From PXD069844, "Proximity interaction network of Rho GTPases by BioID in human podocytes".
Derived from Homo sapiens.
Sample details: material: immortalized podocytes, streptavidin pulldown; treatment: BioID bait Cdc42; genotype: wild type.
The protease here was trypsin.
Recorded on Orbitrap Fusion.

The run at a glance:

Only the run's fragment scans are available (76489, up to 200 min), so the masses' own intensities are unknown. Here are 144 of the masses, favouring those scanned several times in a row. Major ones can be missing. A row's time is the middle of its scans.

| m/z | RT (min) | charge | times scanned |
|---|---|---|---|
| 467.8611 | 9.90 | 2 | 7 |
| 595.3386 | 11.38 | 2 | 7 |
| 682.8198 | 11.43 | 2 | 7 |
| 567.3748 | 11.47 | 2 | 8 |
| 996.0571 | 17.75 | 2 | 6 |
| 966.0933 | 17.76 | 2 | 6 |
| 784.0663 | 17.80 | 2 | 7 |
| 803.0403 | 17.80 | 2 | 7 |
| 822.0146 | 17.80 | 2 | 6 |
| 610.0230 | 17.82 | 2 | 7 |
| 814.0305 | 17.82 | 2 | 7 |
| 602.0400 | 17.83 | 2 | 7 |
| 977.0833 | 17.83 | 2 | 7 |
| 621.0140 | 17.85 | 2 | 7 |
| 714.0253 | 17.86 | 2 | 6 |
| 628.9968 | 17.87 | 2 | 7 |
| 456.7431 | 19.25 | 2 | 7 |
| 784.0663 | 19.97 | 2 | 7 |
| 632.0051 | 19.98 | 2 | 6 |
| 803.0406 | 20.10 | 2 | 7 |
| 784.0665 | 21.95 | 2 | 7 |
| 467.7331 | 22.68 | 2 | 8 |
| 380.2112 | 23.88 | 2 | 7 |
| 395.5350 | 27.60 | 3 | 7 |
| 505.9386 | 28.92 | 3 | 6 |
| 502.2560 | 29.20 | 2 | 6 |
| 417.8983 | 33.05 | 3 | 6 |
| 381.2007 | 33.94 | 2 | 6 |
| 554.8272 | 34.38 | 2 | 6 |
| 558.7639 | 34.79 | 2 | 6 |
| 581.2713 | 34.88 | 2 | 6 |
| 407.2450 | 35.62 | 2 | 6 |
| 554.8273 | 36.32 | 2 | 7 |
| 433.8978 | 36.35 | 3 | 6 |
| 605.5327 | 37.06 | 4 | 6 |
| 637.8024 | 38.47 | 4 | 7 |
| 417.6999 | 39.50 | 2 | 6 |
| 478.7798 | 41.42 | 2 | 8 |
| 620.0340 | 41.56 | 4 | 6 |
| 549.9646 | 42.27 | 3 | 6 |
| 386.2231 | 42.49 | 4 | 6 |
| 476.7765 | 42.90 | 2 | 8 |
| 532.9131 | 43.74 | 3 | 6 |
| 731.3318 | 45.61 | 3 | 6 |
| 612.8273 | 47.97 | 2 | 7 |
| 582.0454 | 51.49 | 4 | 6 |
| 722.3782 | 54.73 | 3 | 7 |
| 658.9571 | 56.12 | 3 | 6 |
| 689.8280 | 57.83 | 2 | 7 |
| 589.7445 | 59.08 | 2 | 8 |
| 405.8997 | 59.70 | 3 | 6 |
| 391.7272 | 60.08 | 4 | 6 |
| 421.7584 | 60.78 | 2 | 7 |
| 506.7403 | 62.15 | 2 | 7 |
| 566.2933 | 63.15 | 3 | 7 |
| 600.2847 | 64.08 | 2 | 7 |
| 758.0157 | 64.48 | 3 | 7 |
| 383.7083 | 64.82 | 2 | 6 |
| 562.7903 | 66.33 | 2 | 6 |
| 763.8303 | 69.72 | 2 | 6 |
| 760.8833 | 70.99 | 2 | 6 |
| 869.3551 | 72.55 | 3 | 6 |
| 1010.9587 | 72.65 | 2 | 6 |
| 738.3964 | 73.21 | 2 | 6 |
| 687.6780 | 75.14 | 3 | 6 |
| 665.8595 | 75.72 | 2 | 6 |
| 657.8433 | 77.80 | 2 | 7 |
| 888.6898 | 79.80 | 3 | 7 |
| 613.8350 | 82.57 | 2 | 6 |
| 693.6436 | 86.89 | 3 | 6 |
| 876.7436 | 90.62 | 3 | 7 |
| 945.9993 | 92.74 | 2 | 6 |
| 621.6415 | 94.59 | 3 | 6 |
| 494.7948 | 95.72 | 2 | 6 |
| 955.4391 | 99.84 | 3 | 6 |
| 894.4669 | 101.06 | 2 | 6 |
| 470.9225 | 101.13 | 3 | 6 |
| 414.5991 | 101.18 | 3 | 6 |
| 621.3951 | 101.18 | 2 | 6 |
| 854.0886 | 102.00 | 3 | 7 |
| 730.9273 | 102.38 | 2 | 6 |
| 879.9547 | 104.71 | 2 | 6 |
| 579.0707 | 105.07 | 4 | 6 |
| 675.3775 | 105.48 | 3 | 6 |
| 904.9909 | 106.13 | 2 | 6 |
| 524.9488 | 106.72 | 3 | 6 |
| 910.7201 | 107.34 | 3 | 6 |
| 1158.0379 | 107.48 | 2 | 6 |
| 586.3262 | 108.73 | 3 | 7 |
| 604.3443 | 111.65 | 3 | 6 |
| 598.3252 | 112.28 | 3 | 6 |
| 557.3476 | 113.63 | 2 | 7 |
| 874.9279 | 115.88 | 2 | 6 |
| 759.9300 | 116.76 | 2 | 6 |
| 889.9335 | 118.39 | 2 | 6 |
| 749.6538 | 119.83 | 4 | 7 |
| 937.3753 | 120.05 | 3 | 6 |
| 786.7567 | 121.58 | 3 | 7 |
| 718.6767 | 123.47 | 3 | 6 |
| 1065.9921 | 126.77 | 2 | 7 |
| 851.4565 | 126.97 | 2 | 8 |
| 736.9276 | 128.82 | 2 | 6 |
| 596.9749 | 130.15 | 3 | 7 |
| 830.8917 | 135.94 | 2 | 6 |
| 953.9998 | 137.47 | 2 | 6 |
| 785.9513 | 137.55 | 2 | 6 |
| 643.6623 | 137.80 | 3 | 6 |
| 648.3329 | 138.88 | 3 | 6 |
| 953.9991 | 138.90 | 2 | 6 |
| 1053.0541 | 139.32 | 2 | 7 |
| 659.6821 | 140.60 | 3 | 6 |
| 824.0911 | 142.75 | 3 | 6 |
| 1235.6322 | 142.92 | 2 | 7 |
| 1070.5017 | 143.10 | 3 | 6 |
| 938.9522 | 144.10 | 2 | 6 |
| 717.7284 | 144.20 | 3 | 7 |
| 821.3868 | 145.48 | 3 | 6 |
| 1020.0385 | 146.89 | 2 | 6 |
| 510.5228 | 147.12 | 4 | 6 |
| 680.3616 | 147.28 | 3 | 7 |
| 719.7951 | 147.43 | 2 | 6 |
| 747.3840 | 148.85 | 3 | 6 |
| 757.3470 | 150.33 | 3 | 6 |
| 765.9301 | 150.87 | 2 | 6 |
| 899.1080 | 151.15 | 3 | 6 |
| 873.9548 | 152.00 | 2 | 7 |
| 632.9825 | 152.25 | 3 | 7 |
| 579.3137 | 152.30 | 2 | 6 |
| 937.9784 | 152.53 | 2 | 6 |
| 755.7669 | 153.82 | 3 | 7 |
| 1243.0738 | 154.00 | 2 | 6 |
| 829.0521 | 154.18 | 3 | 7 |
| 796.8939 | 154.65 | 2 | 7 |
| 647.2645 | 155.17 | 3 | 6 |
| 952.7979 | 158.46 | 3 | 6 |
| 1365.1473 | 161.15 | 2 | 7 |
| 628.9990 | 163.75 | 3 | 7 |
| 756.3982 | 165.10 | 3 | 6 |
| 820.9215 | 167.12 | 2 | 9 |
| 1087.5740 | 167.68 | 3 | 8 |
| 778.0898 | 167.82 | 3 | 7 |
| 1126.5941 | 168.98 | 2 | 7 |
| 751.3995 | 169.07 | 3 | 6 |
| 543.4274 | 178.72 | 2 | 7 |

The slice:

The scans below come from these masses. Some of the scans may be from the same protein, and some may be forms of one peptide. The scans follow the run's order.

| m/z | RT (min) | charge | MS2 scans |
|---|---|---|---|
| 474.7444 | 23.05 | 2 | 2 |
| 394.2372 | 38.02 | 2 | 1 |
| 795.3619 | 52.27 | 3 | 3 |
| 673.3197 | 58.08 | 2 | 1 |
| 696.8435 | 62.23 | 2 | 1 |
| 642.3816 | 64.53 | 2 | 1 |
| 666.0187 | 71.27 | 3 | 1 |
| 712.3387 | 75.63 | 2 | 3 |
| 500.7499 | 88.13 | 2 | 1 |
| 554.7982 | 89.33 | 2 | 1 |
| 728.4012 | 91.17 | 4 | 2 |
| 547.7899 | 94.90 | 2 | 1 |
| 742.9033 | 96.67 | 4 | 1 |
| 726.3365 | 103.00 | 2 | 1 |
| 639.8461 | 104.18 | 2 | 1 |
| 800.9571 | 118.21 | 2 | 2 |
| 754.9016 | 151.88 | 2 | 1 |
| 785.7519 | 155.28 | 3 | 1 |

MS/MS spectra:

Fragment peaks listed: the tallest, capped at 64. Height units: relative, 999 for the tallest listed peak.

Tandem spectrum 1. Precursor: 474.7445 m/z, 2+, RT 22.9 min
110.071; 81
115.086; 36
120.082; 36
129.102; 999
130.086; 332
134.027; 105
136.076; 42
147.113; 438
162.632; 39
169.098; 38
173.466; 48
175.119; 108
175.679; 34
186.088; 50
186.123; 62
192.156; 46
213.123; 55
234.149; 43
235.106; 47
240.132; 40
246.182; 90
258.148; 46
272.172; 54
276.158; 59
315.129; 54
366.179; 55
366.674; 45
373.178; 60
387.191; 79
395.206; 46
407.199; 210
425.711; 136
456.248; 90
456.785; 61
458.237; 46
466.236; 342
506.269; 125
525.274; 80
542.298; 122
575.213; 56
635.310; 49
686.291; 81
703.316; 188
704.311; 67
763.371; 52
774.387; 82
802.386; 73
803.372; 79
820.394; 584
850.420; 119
Fragment matches: 147.11 [y1 +K] | 246.18 [y2 +V] | 407.20 [y3 +C[Carboxymethyl]] | 506.27 [y4 +V] | 635.31 [y5 +E] | 763.37 [y6 +Q] | 820.39 [y7 +G] | 186.12 [b2 +KG] | 542.30 [b5 +QEV] | 703.32 [b6 +C[Carboxymethyl]] | 802.39 [b7 +V] | 129.10 [y1-H2O] | 130.09 [y1-NH3] | 373.18 [y6-H2O++] | 803.37 [y7-NH3] | 169.10 [b2-NH3] | 525.27 [b5-NH3] | 686.29 [b6-NH3] | 774.39 [a7] | 466.24 [p-NH3++] | 186.09 [int(GQ)]
Peptide: KGQEVC[Carboxymethyl]VK [near certain]
Protein: Eukaryotic translation initiation factor 5B (EIF5B, O60841)

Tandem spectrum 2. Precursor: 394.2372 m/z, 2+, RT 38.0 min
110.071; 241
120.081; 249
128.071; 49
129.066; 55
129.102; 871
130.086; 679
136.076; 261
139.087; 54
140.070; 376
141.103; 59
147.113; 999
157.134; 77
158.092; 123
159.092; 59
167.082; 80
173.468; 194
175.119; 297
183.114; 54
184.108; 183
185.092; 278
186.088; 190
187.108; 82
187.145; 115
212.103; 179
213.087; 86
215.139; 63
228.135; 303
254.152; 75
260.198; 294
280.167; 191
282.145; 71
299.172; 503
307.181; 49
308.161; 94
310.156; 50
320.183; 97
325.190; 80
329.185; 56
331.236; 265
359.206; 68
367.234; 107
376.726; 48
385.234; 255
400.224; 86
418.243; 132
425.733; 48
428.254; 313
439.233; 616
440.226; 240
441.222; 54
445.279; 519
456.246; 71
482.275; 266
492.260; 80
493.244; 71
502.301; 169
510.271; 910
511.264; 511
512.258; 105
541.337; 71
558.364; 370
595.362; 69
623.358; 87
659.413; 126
Fragment matches: 147.11 [y1 +K] | 260.20 [y2 +I] | 331.24 [y3 +A] | 445.28 [y4 +N] | 558.36 [y5 +L] | 659.41 [y6 +T] | 129.10 [y1-H2O] | 130.09 [y1-NH3] | 428.25 [y4-NH3] | 541.34 [y5-NH3] | 212.10 [b2-H2O] | 213.09 [b2-NH3] | 325.19 [b3-H2O] | 439.23 [b4-H2O] | 510.27 [b5-H2O] | 623.36 [b6-H2O] | 385.23 [p-H2O++] | 158.09 [int(NA-CO)] | 186.09 [int(NA)] | 187.15 [int(TL-CO)] | 215.14 [int(TL)] | 228.14 [int(LN)] | 299.17 [int(LNA)] | 329.19 [int(TLN)] | 400.22 [int(TLNA)]
Peptide: QTLNAIK [near certain]
Protein: Eukaryotic translation initiation factor 5B (EIF5B, O60841)

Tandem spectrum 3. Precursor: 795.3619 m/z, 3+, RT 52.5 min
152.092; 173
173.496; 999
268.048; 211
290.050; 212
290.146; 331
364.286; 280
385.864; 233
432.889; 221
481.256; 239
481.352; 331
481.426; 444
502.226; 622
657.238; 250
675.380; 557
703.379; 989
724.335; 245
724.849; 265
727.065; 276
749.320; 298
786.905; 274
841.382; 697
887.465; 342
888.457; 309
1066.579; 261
Fragment matches: 290.15 [y2 +DR] | 502.23 [y4 +PD] | 841.38 [y7 +PNQ] | 749.32 [y14++] | 703.38 [b7] | 887.47 [b9 +PS] | 675.38 [a7]
Peptide: RGSTTSIPSPQSDGGDPNQPDDR [toss-up]
Protein: Nucleotidyltransferase MB21D2 (MB21D2, Q8IYB1), if the peptide is right

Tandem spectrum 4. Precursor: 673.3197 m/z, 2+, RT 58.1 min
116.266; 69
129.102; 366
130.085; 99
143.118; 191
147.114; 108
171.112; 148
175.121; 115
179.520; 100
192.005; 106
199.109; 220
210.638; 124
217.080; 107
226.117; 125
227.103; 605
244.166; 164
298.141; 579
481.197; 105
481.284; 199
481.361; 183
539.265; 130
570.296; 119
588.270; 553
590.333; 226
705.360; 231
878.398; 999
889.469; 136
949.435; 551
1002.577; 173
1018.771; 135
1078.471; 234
Fragment matches: 147.11 [y1 +K] | 878.40 [y8] | 949.44 [y9 +A] | 1078.47 [y10 +E] | 588.27 [y11++ +P] | 171.11 [b2 +AV] | 129.10 [y1-H2O] | 130.09 [y1-NH3] | 705.36 [b8-H2O] | 143.12 [a2] | 199.11 [int(PE-CO)] | 227.10 [int(PE)] | 298.14 [int(PEA)]
Peptide: AVPEAPGTVEC[Carboxymethyl]SK [very likely]
Protein: Rho GTPase-activating protein 31 (ARHGAP31, Q2M1Z3)

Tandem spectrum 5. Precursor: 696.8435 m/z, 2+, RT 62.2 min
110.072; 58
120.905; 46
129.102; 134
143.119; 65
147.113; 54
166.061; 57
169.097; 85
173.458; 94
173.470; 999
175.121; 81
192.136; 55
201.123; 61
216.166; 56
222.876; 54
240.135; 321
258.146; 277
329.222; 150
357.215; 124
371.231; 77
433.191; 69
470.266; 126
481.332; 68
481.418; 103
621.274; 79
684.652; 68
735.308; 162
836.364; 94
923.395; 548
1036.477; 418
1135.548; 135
Fragment matches: 175.12 [y1 +R] | 433.19 [y3 +PC[Carboxymethyl]] | 621.27 [y5 +ST] | 735.31 [y6 +N] | 836.36 [y7 +T] | 923.40 [y8 +S] | 1036.48 [y9 +I] | 1135.55 [y10 +V] | 258.15 [b3 +VSA] | 357.22 [b4 +V] | 169.10 [b2-H2O] | 240.14 [b3-H2O] | 329.22 [a4] | 201.12 [int(IS)] | 371.23 [int(SAVI)]
Peptide: VSAVISTNSTPC[Carboxymethyl]R [near certain]
Protein: Rho GTPase-activating protein 31 (ARHGAP31, Q2M1Z3)

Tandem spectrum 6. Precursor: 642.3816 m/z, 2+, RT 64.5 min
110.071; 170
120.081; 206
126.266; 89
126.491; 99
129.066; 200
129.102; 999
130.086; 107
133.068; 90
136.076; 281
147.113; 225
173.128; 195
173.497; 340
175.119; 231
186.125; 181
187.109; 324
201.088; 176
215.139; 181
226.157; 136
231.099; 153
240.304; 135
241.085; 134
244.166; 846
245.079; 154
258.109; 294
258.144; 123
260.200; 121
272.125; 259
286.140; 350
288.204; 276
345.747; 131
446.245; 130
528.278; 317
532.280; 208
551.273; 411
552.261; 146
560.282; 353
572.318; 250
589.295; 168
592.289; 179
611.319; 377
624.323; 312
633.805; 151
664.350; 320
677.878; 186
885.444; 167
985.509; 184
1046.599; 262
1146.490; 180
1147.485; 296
Fragment matches: no assignments
Peptide: none found

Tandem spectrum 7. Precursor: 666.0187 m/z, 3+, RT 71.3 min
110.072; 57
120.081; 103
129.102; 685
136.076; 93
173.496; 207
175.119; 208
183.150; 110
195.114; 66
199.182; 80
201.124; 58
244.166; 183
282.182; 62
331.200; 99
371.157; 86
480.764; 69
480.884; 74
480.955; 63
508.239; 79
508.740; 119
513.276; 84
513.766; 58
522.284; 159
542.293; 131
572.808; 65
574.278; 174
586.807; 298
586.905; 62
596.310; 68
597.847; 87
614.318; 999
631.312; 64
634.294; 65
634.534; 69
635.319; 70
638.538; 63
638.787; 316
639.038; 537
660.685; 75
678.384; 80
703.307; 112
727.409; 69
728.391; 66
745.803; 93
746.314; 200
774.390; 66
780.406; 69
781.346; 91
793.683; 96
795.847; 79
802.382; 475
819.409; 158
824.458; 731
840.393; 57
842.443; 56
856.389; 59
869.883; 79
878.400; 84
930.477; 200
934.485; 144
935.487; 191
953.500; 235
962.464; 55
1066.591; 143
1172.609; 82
Relative to scan 1, the neutral mass is about 1047.56 Da heavier. Recurring here: that scan's b5, b6 and b7.
Fragment matches: 244.17 [y2 +PK] | 331.20 [y3 +S] | 614.32 [y6 +PGE] | 727.41 [y7 +I] | 824.46 [y8 +P] | 953.50 [y9 +E] | 1066.59 [y10 +I] | 597.85 [y11++ +K] | 934.49 [y17++] | 542.29 [b5] | 703.31 [b6 +C[Carboxymethyl]] | 802.38 [b7 +V] | 930.48 [b8 +K] | 522.28 [b9++ +I] | 1172.61 [b10 +E] | 586.81 [b10++] | 129.10 [y1-H2O] | 596.31 [y6-H2O] | 935.49 [y9-H2O] | 513.28 [b9-H2O++] | 513.77 [b9-NH3++] | 774.39 [a7] | 371.16 [int(PGES)]
Peptide: KGQEVC[Carboxymethyl]VKIEPIPGESPK [near certain]
Protein: Eukaryotic translation initiation factor 5B (EIF5B, O60841)

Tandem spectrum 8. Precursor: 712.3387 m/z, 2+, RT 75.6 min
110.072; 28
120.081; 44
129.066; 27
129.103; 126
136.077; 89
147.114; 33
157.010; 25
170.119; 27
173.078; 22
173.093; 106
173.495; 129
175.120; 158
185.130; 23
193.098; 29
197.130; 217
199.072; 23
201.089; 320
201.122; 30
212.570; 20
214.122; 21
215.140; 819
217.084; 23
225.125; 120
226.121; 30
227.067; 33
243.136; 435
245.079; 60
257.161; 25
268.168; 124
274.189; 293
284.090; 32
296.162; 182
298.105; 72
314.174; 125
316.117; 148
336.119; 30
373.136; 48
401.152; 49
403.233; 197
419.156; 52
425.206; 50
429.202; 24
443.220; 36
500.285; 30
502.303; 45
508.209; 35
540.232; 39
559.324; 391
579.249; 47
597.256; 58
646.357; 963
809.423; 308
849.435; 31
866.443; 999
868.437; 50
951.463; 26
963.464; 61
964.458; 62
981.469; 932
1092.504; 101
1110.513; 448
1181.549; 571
Fragment matches: 175.12 [y1 +R] | 274.19 [y2 +V] | 403.23 [y3 +E] | 502.30 [y4 +V] | 559.32 [y5 +G] | 646.36 [y6 +S] | 809.42 [y7 +Y] | 866.44 [y8 +G] | 981.47 [y9 +D] | 1110.51 [y10 +E] | 1181.55 [y11 +A] | 243.14 [b2 +EL] | 314.17 [b3 +A] | 443.22 [b4 +E] | 257.16 [y2-NH3] | 963.46 [y9-H2O] | 1092.50 [y10-H2O] | 225.13 [b2-H2O] | 296.16 [b3-H2O] | 425.21 [b4-H2O] | 540.23 [b5-H2O] | 597.26 [b6-H2O] | 215.14 [a2] | 173.09 [int(AE-CO)] | 185.13 [int(LA)] | 201.09 [int(AE)] | 217.08 [int(ED-CO)] | 227.07 [int(ED-H2O)] | 245.08 [int(ED)] | 298.11 [int(AED-H2O)] | 316.12 [int(AED)] | 336.12 [int(DGY)] | 373.14 [int(AEDG)] | 429.20 [int(LAED)] | 136.08 [imm. Y]
Peptide: ELAEDGYSGVEVR [near certain]
Protein: Small ribosomal subunit protein uS3 (RPS3, P23396)

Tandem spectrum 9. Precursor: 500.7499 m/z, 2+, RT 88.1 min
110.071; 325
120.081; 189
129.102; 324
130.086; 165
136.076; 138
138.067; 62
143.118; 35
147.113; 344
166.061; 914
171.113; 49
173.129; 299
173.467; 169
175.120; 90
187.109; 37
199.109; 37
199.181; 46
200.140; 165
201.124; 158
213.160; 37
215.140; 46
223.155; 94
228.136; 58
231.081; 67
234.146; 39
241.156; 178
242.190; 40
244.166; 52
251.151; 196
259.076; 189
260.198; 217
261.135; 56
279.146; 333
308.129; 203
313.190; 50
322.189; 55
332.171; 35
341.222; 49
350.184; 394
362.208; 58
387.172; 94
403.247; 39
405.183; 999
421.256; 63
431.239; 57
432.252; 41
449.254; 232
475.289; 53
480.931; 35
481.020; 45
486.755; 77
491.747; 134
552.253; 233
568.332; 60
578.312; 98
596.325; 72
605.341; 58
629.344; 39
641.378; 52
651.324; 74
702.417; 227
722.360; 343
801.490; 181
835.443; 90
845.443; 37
Fragment matches: 147.11 [y1 +K] | 308.13 [y2 +C[Carboxymethyl]] | 405.18 [y3 +P] | 552.25 [y4 +F] | 651.32 [y5 +V] | 722.36 [y6 +A] | 835.44 [y7 +I] | 166.06 [b1 +[Formyl]-H] | 279.15 [b2 +I] | 350.18 [b3 +A] | 449.25 [b4 +V] | 596.33 [b5 +F] | 129.10 [y1-H2O] | 130.09 [y1-NH3] | 387.17 [y3-H2O] | 261.14 [b2-H2O] | 332.17 [b3-H2O] | 431.24 [b4-H2O] | 578.31 [b5-H2O] | 138.07 [a1] | 251.15 [a2] | 322.19 [a3] | 421.26 [a4] | 491.75 [p-H2O++] | 143.12 [int(AV-CO)] | 171.11 [int(AV)] | 231.08 [int(PC[Carboxymethyl]-CO)] | 259.08 [int(PC[Carboxymethyl])] | 110.07 [imm. H] | 120.08 [imm. F]
Peptide: [Formyl]-HIAVFPC[Carboxymethyl]K [very likely]
Protein: Eukaryotic translation initiation factor 5B (EIF5B, O60841)

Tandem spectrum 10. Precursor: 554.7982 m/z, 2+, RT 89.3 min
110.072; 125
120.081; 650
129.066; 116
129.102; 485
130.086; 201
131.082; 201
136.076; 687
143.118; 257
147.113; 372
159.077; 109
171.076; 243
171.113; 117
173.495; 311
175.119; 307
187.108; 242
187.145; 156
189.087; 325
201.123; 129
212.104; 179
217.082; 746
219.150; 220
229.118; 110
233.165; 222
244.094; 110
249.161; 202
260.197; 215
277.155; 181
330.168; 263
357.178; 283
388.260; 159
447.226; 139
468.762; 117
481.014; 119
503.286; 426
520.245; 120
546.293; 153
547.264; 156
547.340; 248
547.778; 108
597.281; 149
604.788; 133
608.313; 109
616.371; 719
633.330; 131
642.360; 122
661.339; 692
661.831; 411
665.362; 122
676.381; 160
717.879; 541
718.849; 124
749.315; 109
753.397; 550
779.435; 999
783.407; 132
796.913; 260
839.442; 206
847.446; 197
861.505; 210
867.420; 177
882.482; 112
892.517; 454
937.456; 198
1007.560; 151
Fragment matches: 147.11 [y1 +K] | 260.20 [y2 +L] | 388.26 [y3 +Q] | 503.29 [y4 +D] | 616.37 [y5 +I] | 779.44 [y6 +Y] | 892.52 [y7 +L] | 1007.56 [y8 +D] | 217.08 [b2 +TD] | 330.17 [b3 +L] | 129.10 [y1-H2O] | 130.09 [y1-NH3] | 189.09 [a2] | 546.29 [p-NH3++] | 357.18 [int(IDQ)] | 520.25 [int(YIDQ)] | 136.08 [imm. Y]
Peptide: TDLYIDQLK [near certain]
Protein: Rho GTPase-activating protein 31 (ARHGAP31, Q2M1Z3)

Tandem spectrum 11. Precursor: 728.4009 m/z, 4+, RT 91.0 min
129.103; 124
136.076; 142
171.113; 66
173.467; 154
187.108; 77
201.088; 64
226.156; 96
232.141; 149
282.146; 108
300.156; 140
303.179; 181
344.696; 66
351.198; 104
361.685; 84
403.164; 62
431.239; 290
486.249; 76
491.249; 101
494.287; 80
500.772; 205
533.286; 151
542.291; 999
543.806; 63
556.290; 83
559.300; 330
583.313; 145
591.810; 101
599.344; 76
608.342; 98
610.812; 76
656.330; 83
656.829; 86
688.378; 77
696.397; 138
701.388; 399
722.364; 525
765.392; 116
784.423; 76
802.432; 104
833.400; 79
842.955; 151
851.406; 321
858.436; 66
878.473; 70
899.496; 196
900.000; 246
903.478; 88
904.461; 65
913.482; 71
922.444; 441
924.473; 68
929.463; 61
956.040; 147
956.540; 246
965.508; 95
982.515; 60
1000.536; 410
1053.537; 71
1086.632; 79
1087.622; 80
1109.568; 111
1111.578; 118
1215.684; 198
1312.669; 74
Fragment matches: 491.25 [y4] | 701.39 [y6 +PI] | 351.20 [y6++] | 802.43 [y7 +T] | 903.48 [y8 +T] | 1000.54 [y9 +P] | 500.77 [y9++] | 226.16 [b2 +KP] | 688.38 [b6] | 344.70 [b6++] | 494.29 [b9++ +VSI] | 1086.63 [b10 +V] | 1215.68 [b11 +E] | 608.34 [b11++] | 842.96 [b15++] | 899.50 [b16++ +I] | 956.04 [b17++ +L] | 129.10 [y1-H2O] | 784.42 [y7-H2O] | 982.52 [y9-H2O] | 599.34 [b11-H2O++] | 282.15 [int(PTT-H2O)] | 300.16 [int(PTT)] | 583.31 [int(PKDEI)] | 696.40 [int(PKDEIL)] | 900.00 [b16++ M+1] | 956.54 [b17++ M+1]
Peptide: KPLPDHVSIVEPKDEILPTTPISEQK [very likely]
Protein: Small ribosomal subunit protein uS3 (RPS3, P23396)

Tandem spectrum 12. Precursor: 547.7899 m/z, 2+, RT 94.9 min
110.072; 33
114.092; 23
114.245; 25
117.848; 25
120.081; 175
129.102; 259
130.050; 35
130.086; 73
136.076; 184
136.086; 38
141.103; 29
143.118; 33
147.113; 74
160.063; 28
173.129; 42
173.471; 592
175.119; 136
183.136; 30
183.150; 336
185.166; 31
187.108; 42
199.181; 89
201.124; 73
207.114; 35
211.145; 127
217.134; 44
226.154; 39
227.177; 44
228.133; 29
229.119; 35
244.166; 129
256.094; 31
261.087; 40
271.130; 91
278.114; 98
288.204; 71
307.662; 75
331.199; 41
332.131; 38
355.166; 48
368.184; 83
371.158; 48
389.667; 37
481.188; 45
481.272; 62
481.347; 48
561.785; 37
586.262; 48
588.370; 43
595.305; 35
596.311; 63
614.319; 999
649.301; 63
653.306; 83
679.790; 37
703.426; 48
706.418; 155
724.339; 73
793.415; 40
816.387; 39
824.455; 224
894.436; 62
Compared with scan 7, the neutral mass is about 901.47 Da lighter. Shared peaks include scan 7's y2, y3, y6 and y8.
Fragment matches: 147.11 [y1 +K] | 244.17 [y2 +P] | 331.20 [y3 +S] | 614.32 [y6 +PGE] | 307.66 [y6++] | 824.46 [y8 +PI] | 271.13 [b2 +[Formyl]-IE] | 368.18 [b3 +P] | 481.27 [b4 +I] | 129.10 [y1-H2O] | 130.09 [y1-NH3] | 226.15 [y2-H2O] | 596.31 [y6-H2O] | 114.09 [a1] | 371.16 [int(PGES)]
Peptide: [Formyl]-IEPIPGESPK [very likely]
Protein: Eukaryotic translation initiation factor 5B (EIF5B, O60841)

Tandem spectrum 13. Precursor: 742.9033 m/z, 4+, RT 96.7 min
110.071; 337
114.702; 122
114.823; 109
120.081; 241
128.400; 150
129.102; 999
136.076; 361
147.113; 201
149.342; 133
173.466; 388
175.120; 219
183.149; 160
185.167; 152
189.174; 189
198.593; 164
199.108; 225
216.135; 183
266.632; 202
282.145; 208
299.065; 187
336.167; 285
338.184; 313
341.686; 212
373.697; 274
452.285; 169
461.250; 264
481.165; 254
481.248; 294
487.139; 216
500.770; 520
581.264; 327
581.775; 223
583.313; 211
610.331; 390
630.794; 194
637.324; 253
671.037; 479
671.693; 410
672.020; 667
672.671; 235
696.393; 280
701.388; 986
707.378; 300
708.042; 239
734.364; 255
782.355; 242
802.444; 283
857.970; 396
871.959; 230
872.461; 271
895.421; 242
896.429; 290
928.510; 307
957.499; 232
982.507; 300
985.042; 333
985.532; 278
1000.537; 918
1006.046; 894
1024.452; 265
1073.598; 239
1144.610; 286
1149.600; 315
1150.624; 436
Fragment matches: 147.11 [y1 +K] | 701.39 [y6] | 802.44 [y7 +T] | 1000.54 [y9 +PT] | 500.77 [y9++] | 871.96 [b15++] | 928.51 [b16++ +I] | 985.04 [b17++ +L] | 129.10 [y1-H2O] | 982.51 [y17-H2O++] | 110.07 [imm. H] | 872.46 [b15++ M+1]
Peptide: KPLPDHVSIVEPK[Carboxymethyl]DEILPTTPISEQK [long shot] / K[Carboxymethyl]PLPDHVSIVEPKDEILPTTPISEQK [long shot]
The fragments leave the site open.
Protein: Small ribosomal subunit protein uS3 (RPS3, P23396), if the peptide is right

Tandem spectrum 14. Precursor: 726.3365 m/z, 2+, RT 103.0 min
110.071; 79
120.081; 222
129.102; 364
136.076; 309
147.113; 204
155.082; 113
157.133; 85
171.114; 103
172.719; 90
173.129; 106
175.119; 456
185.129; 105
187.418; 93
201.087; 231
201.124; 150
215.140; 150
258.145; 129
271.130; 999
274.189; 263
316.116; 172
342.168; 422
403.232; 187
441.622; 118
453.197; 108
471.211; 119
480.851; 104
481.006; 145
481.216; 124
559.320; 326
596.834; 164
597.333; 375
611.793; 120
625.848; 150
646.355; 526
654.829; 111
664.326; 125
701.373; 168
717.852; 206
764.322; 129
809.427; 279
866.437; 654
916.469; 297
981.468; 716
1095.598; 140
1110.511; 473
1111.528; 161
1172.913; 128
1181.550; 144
Compared with scan 8, the neutral mass is about 28.00 Da heavier. Recurring here: scan 8's y2, y3, y5, y6, y8, y9, y10 and y11. Shifted by that mass: that scan's b2 to 271.13, b3 to 342.17, b4 to 471.21.
Fragment matches: 175.12 [y1 +R] | 274.19 [y2 +V] | 403.23 [y3 +E] | 559.32 [y5 +GV] | 646.36 [y6 +S] | 866.44 [y8 +GY] | 981.47 [y9 +D] | 1110.51 [y10 +E] | 1181.55 [y11 +A] | 271.13 [b2 +[Formyl]-EL] | 342.17 [b3 +A] | 471.21 [b4 +E] | 453.20 [b4-H2O] | 157.13 [int(LA-CO)] | 185.13 [int(LA)] | 201.09 [int(AE)] | 316.12 [int(AED)] | 136.08 [imm. Y]
Peptide: [Formyl]-ELAEDGYSGVEVR [very likely]
Protein: Small ribosomal subunit protein uS3 (RPS3, P23396)

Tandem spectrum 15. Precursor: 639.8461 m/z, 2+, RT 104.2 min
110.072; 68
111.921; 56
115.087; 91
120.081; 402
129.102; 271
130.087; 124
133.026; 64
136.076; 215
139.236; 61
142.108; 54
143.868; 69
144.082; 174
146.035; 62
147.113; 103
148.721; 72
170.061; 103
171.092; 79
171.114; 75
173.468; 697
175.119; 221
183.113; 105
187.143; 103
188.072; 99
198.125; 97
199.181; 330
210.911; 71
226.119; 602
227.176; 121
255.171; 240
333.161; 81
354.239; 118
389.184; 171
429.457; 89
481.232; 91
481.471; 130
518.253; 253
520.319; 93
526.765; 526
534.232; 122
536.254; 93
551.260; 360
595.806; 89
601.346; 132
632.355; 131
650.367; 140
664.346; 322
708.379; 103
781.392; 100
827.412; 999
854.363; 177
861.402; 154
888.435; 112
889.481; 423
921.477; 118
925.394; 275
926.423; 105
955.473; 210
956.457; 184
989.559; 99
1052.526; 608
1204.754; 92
Fragment matches: 175.12 [y1 +R] | 551.26 [y4 +FNS[Formyl]] | 664.35 [y5 +I] | 827.41 [y6 +Y] | 955.47 [y7 +Q] | 1052.53 [y8 +P] | 526.77 [y8++] | 227.18 [b2 +IL] | 989.56 [b8] | 534.23 [y4-NH3] | 518.25 [y8-NH3++] | 199.18 [a2] | 198.13 [int(PQ-CO)] | 226.12 [int(PQ)] | 389.18 [int(PQY)] | 120.08 [imm. F] | 136.08 [imm. Y]
Peptide: ILPQYIFNS[Formyl]R [very likely]
Protein: Eukaryotic translation initiation factor 5B (EIF5B, O60841)

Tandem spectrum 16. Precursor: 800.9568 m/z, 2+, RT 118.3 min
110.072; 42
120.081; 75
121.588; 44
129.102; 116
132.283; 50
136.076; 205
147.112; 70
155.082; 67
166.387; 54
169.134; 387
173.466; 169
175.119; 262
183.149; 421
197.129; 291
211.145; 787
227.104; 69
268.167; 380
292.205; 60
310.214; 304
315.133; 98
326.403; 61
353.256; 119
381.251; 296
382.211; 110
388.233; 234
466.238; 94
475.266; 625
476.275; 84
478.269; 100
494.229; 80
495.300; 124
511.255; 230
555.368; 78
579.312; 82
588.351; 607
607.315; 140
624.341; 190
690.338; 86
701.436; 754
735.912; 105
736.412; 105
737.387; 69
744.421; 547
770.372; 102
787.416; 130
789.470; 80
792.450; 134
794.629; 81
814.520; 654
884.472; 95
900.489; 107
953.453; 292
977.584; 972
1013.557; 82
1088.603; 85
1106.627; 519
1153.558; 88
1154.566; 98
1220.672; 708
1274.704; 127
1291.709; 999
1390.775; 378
Fragment matches: 175.12 [y1 +R] | 388.23 [y4 +GGV] | 475.27 [y5 +S] | 588.35 [y6 +L] | 701.44 [y7 +L] | 814.52 [y8 +L] | 977.58 [y9 +Y] | 1106.63 [y10 +E] | 1220.67 [y11 +N] | 1291.71 [y12 +A] | 1390.78 [y13 +V] | 744.42 [y14++ +P] | 211.15 [b2 +LP] | 310.21 [b3 +V] | 381.25 [b4 +A] | 495.30 [b5 +N] | 624.34 [b6 +E] | 900.49 [b8 +YL] | 735.91 [y14-NH3++] | 292.21 [b3-H2O] | 478.27 [b5-NH3] | 607.32 [b6-NH3] | 770.37 [b7-NH3] | 183.15 [a2] | 353.26 [a4] | 792.45 [p-NH3++] | 169.13 [int(PV-CO)] | 197.13 [int(PV)] | 268.17 [int(PVA)] | 315.13 [int(ANE)] | 382.21 [int(PVAN)] | 511.26 [int(PVANE)] | 136.08 [imm. Y] | 736.41 [y14-NH3++ M+1]
Peptide: LPVANEYLLLSGGVR [near certain]
Protein: Nucleotidyltransferase MB21D2 (MB21D2, Q8IYB1)

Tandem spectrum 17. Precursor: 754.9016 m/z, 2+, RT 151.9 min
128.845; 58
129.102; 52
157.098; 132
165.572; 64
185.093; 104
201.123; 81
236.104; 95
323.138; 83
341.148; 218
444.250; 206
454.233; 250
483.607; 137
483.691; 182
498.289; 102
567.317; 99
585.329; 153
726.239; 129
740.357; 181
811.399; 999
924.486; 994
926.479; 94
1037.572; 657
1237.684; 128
Fragment matches: 924.49 [y7] | 1037.57 [y8 +L] | 585.33 [b5] | 454.23 [b4-H2O] | 567.32 [b5-H2O]
Peptide: TELQLHEAFKHR [toss-up]
Protein: Zinc finger and BTB domain-containing protein 48 (ZBTB48, P10074), if the peptide is right

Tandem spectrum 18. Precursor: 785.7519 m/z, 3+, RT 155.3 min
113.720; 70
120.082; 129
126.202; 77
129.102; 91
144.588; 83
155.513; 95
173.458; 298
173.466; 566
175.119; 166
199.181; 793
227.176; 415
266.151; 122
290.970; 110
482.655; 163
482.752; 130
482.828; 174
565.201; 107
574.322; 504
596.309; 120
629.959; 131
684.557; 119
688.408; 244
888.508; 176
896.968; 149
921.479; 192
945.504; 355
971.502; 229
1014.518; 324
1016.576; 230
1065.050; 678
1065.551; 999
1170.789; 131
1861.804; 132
Fragment matches: 574.32 [y6] | 945.50 [y10] | 921.48 [y17++] | 1014.52 [y19++ +SV] | 1065.05 [y20++ +T] | 227.18 [b2 +IL] | 129.10 [y1-H2O] | 199.18 [a2] | 1065.55 [y20++ M+1]
Peptide: ILTSVDQYLELIGNSLPGTTAK, carrying a sodium ion in place of a proton (+21.982 Da) at an undetermined site [toss-up]
Protein: Protein Niban 2 (NIBAN2, Q96TA1), if the peptide is right

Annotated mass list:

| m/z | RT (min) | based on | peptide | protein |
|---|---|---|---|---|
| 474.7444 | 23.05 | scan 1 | KGQEVC[Carboxymethyl]VK | EIF5B |
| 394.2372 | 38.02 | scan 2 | QTLNAIK | EIF5B |
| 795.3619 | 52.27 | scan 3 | RGSTTSIPSPQSDGGDPNQPDDR (uncertain) | MB21D2, if the peptide is right |
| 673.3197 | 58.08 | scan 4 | AVPEAPGTVEC[Carboxymethyl]SK | ARHGAP31 |
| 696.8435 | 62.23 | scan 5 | VSAVISTNSTPC[Carboxymethyl]R | ARHGAP31 |
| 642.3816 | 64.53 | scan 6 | no label | - |
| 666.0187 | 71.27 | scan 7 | KGQEVC[Carboxymethyl]VKIEPIPGESPK | EIF5B |
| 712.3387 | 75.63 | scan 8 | ELAEDGYSGVEVR | RPS3 |
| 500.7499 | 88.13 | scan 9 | [Formyl]-HIAVFPC[Carboxymethyl]K | EIF5B |
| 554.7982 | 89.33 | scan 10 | TDLYIDQLK | ARHGAP31 |
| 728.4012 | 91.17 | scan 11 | KPLPDHVSIVEPKDEILPTTPISEQK | RPS3 |
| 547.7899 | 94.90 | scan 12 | [Formyl]-IEPIPGESPK | EIF5B |
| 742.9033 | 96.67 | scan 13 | KPLPDHVSIVEPK[Carboxymethyl]DEILPTTPISEQK (only a guess) | RPS3, if the peptide is right |
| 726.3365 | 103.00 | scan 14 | [Formyl]-ELAEDGYSGVEVR | RPS3 |
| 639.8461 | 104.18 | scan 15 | ILPQYIFNS[Formyl]R | EIF5B |
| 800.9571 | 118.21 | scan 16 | LPVANEYLLLSGGVR | MB21D2 |
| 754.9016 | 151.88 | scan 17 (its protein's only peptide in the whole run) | TELQLHEAFKHR (only a guess) | ZBTB48, if the peptide is right (rests on one peptide) |
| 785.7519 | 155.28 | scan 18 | ILTSVDQYLELIGNSLPGTTAK and a sodium ion in place of a proton (+21.982 Da), position not fixed by the fragments (only a guess) | NIBAN2, if the peptide is right |

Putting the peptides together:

- Scans 1, 2, 7, 9, 12 and 15: 6 peptides of Eukaryotic translation initiation factor 5B (EIF5B, O60841). These scans cover residues 969-975, 1086-1093, 1096-1105 and 1153-1170 of its 1220 residues.
- Scans 4, 5 and 10: 3 peptides of Rho GTPase-activating protein 31 (ARHGAP31, Q2M1Z3). These scans cover residues 498-510, 562-574 and 815-823 of its 1444 residues.
- Scans 8, 11 and 14: 2 peptides of Small ribosomal subunit protein uS3 (RPS3, P23396). These scans cover residues 28-40 and 202-227 of its 243 residues. Scan 13 may belong here too.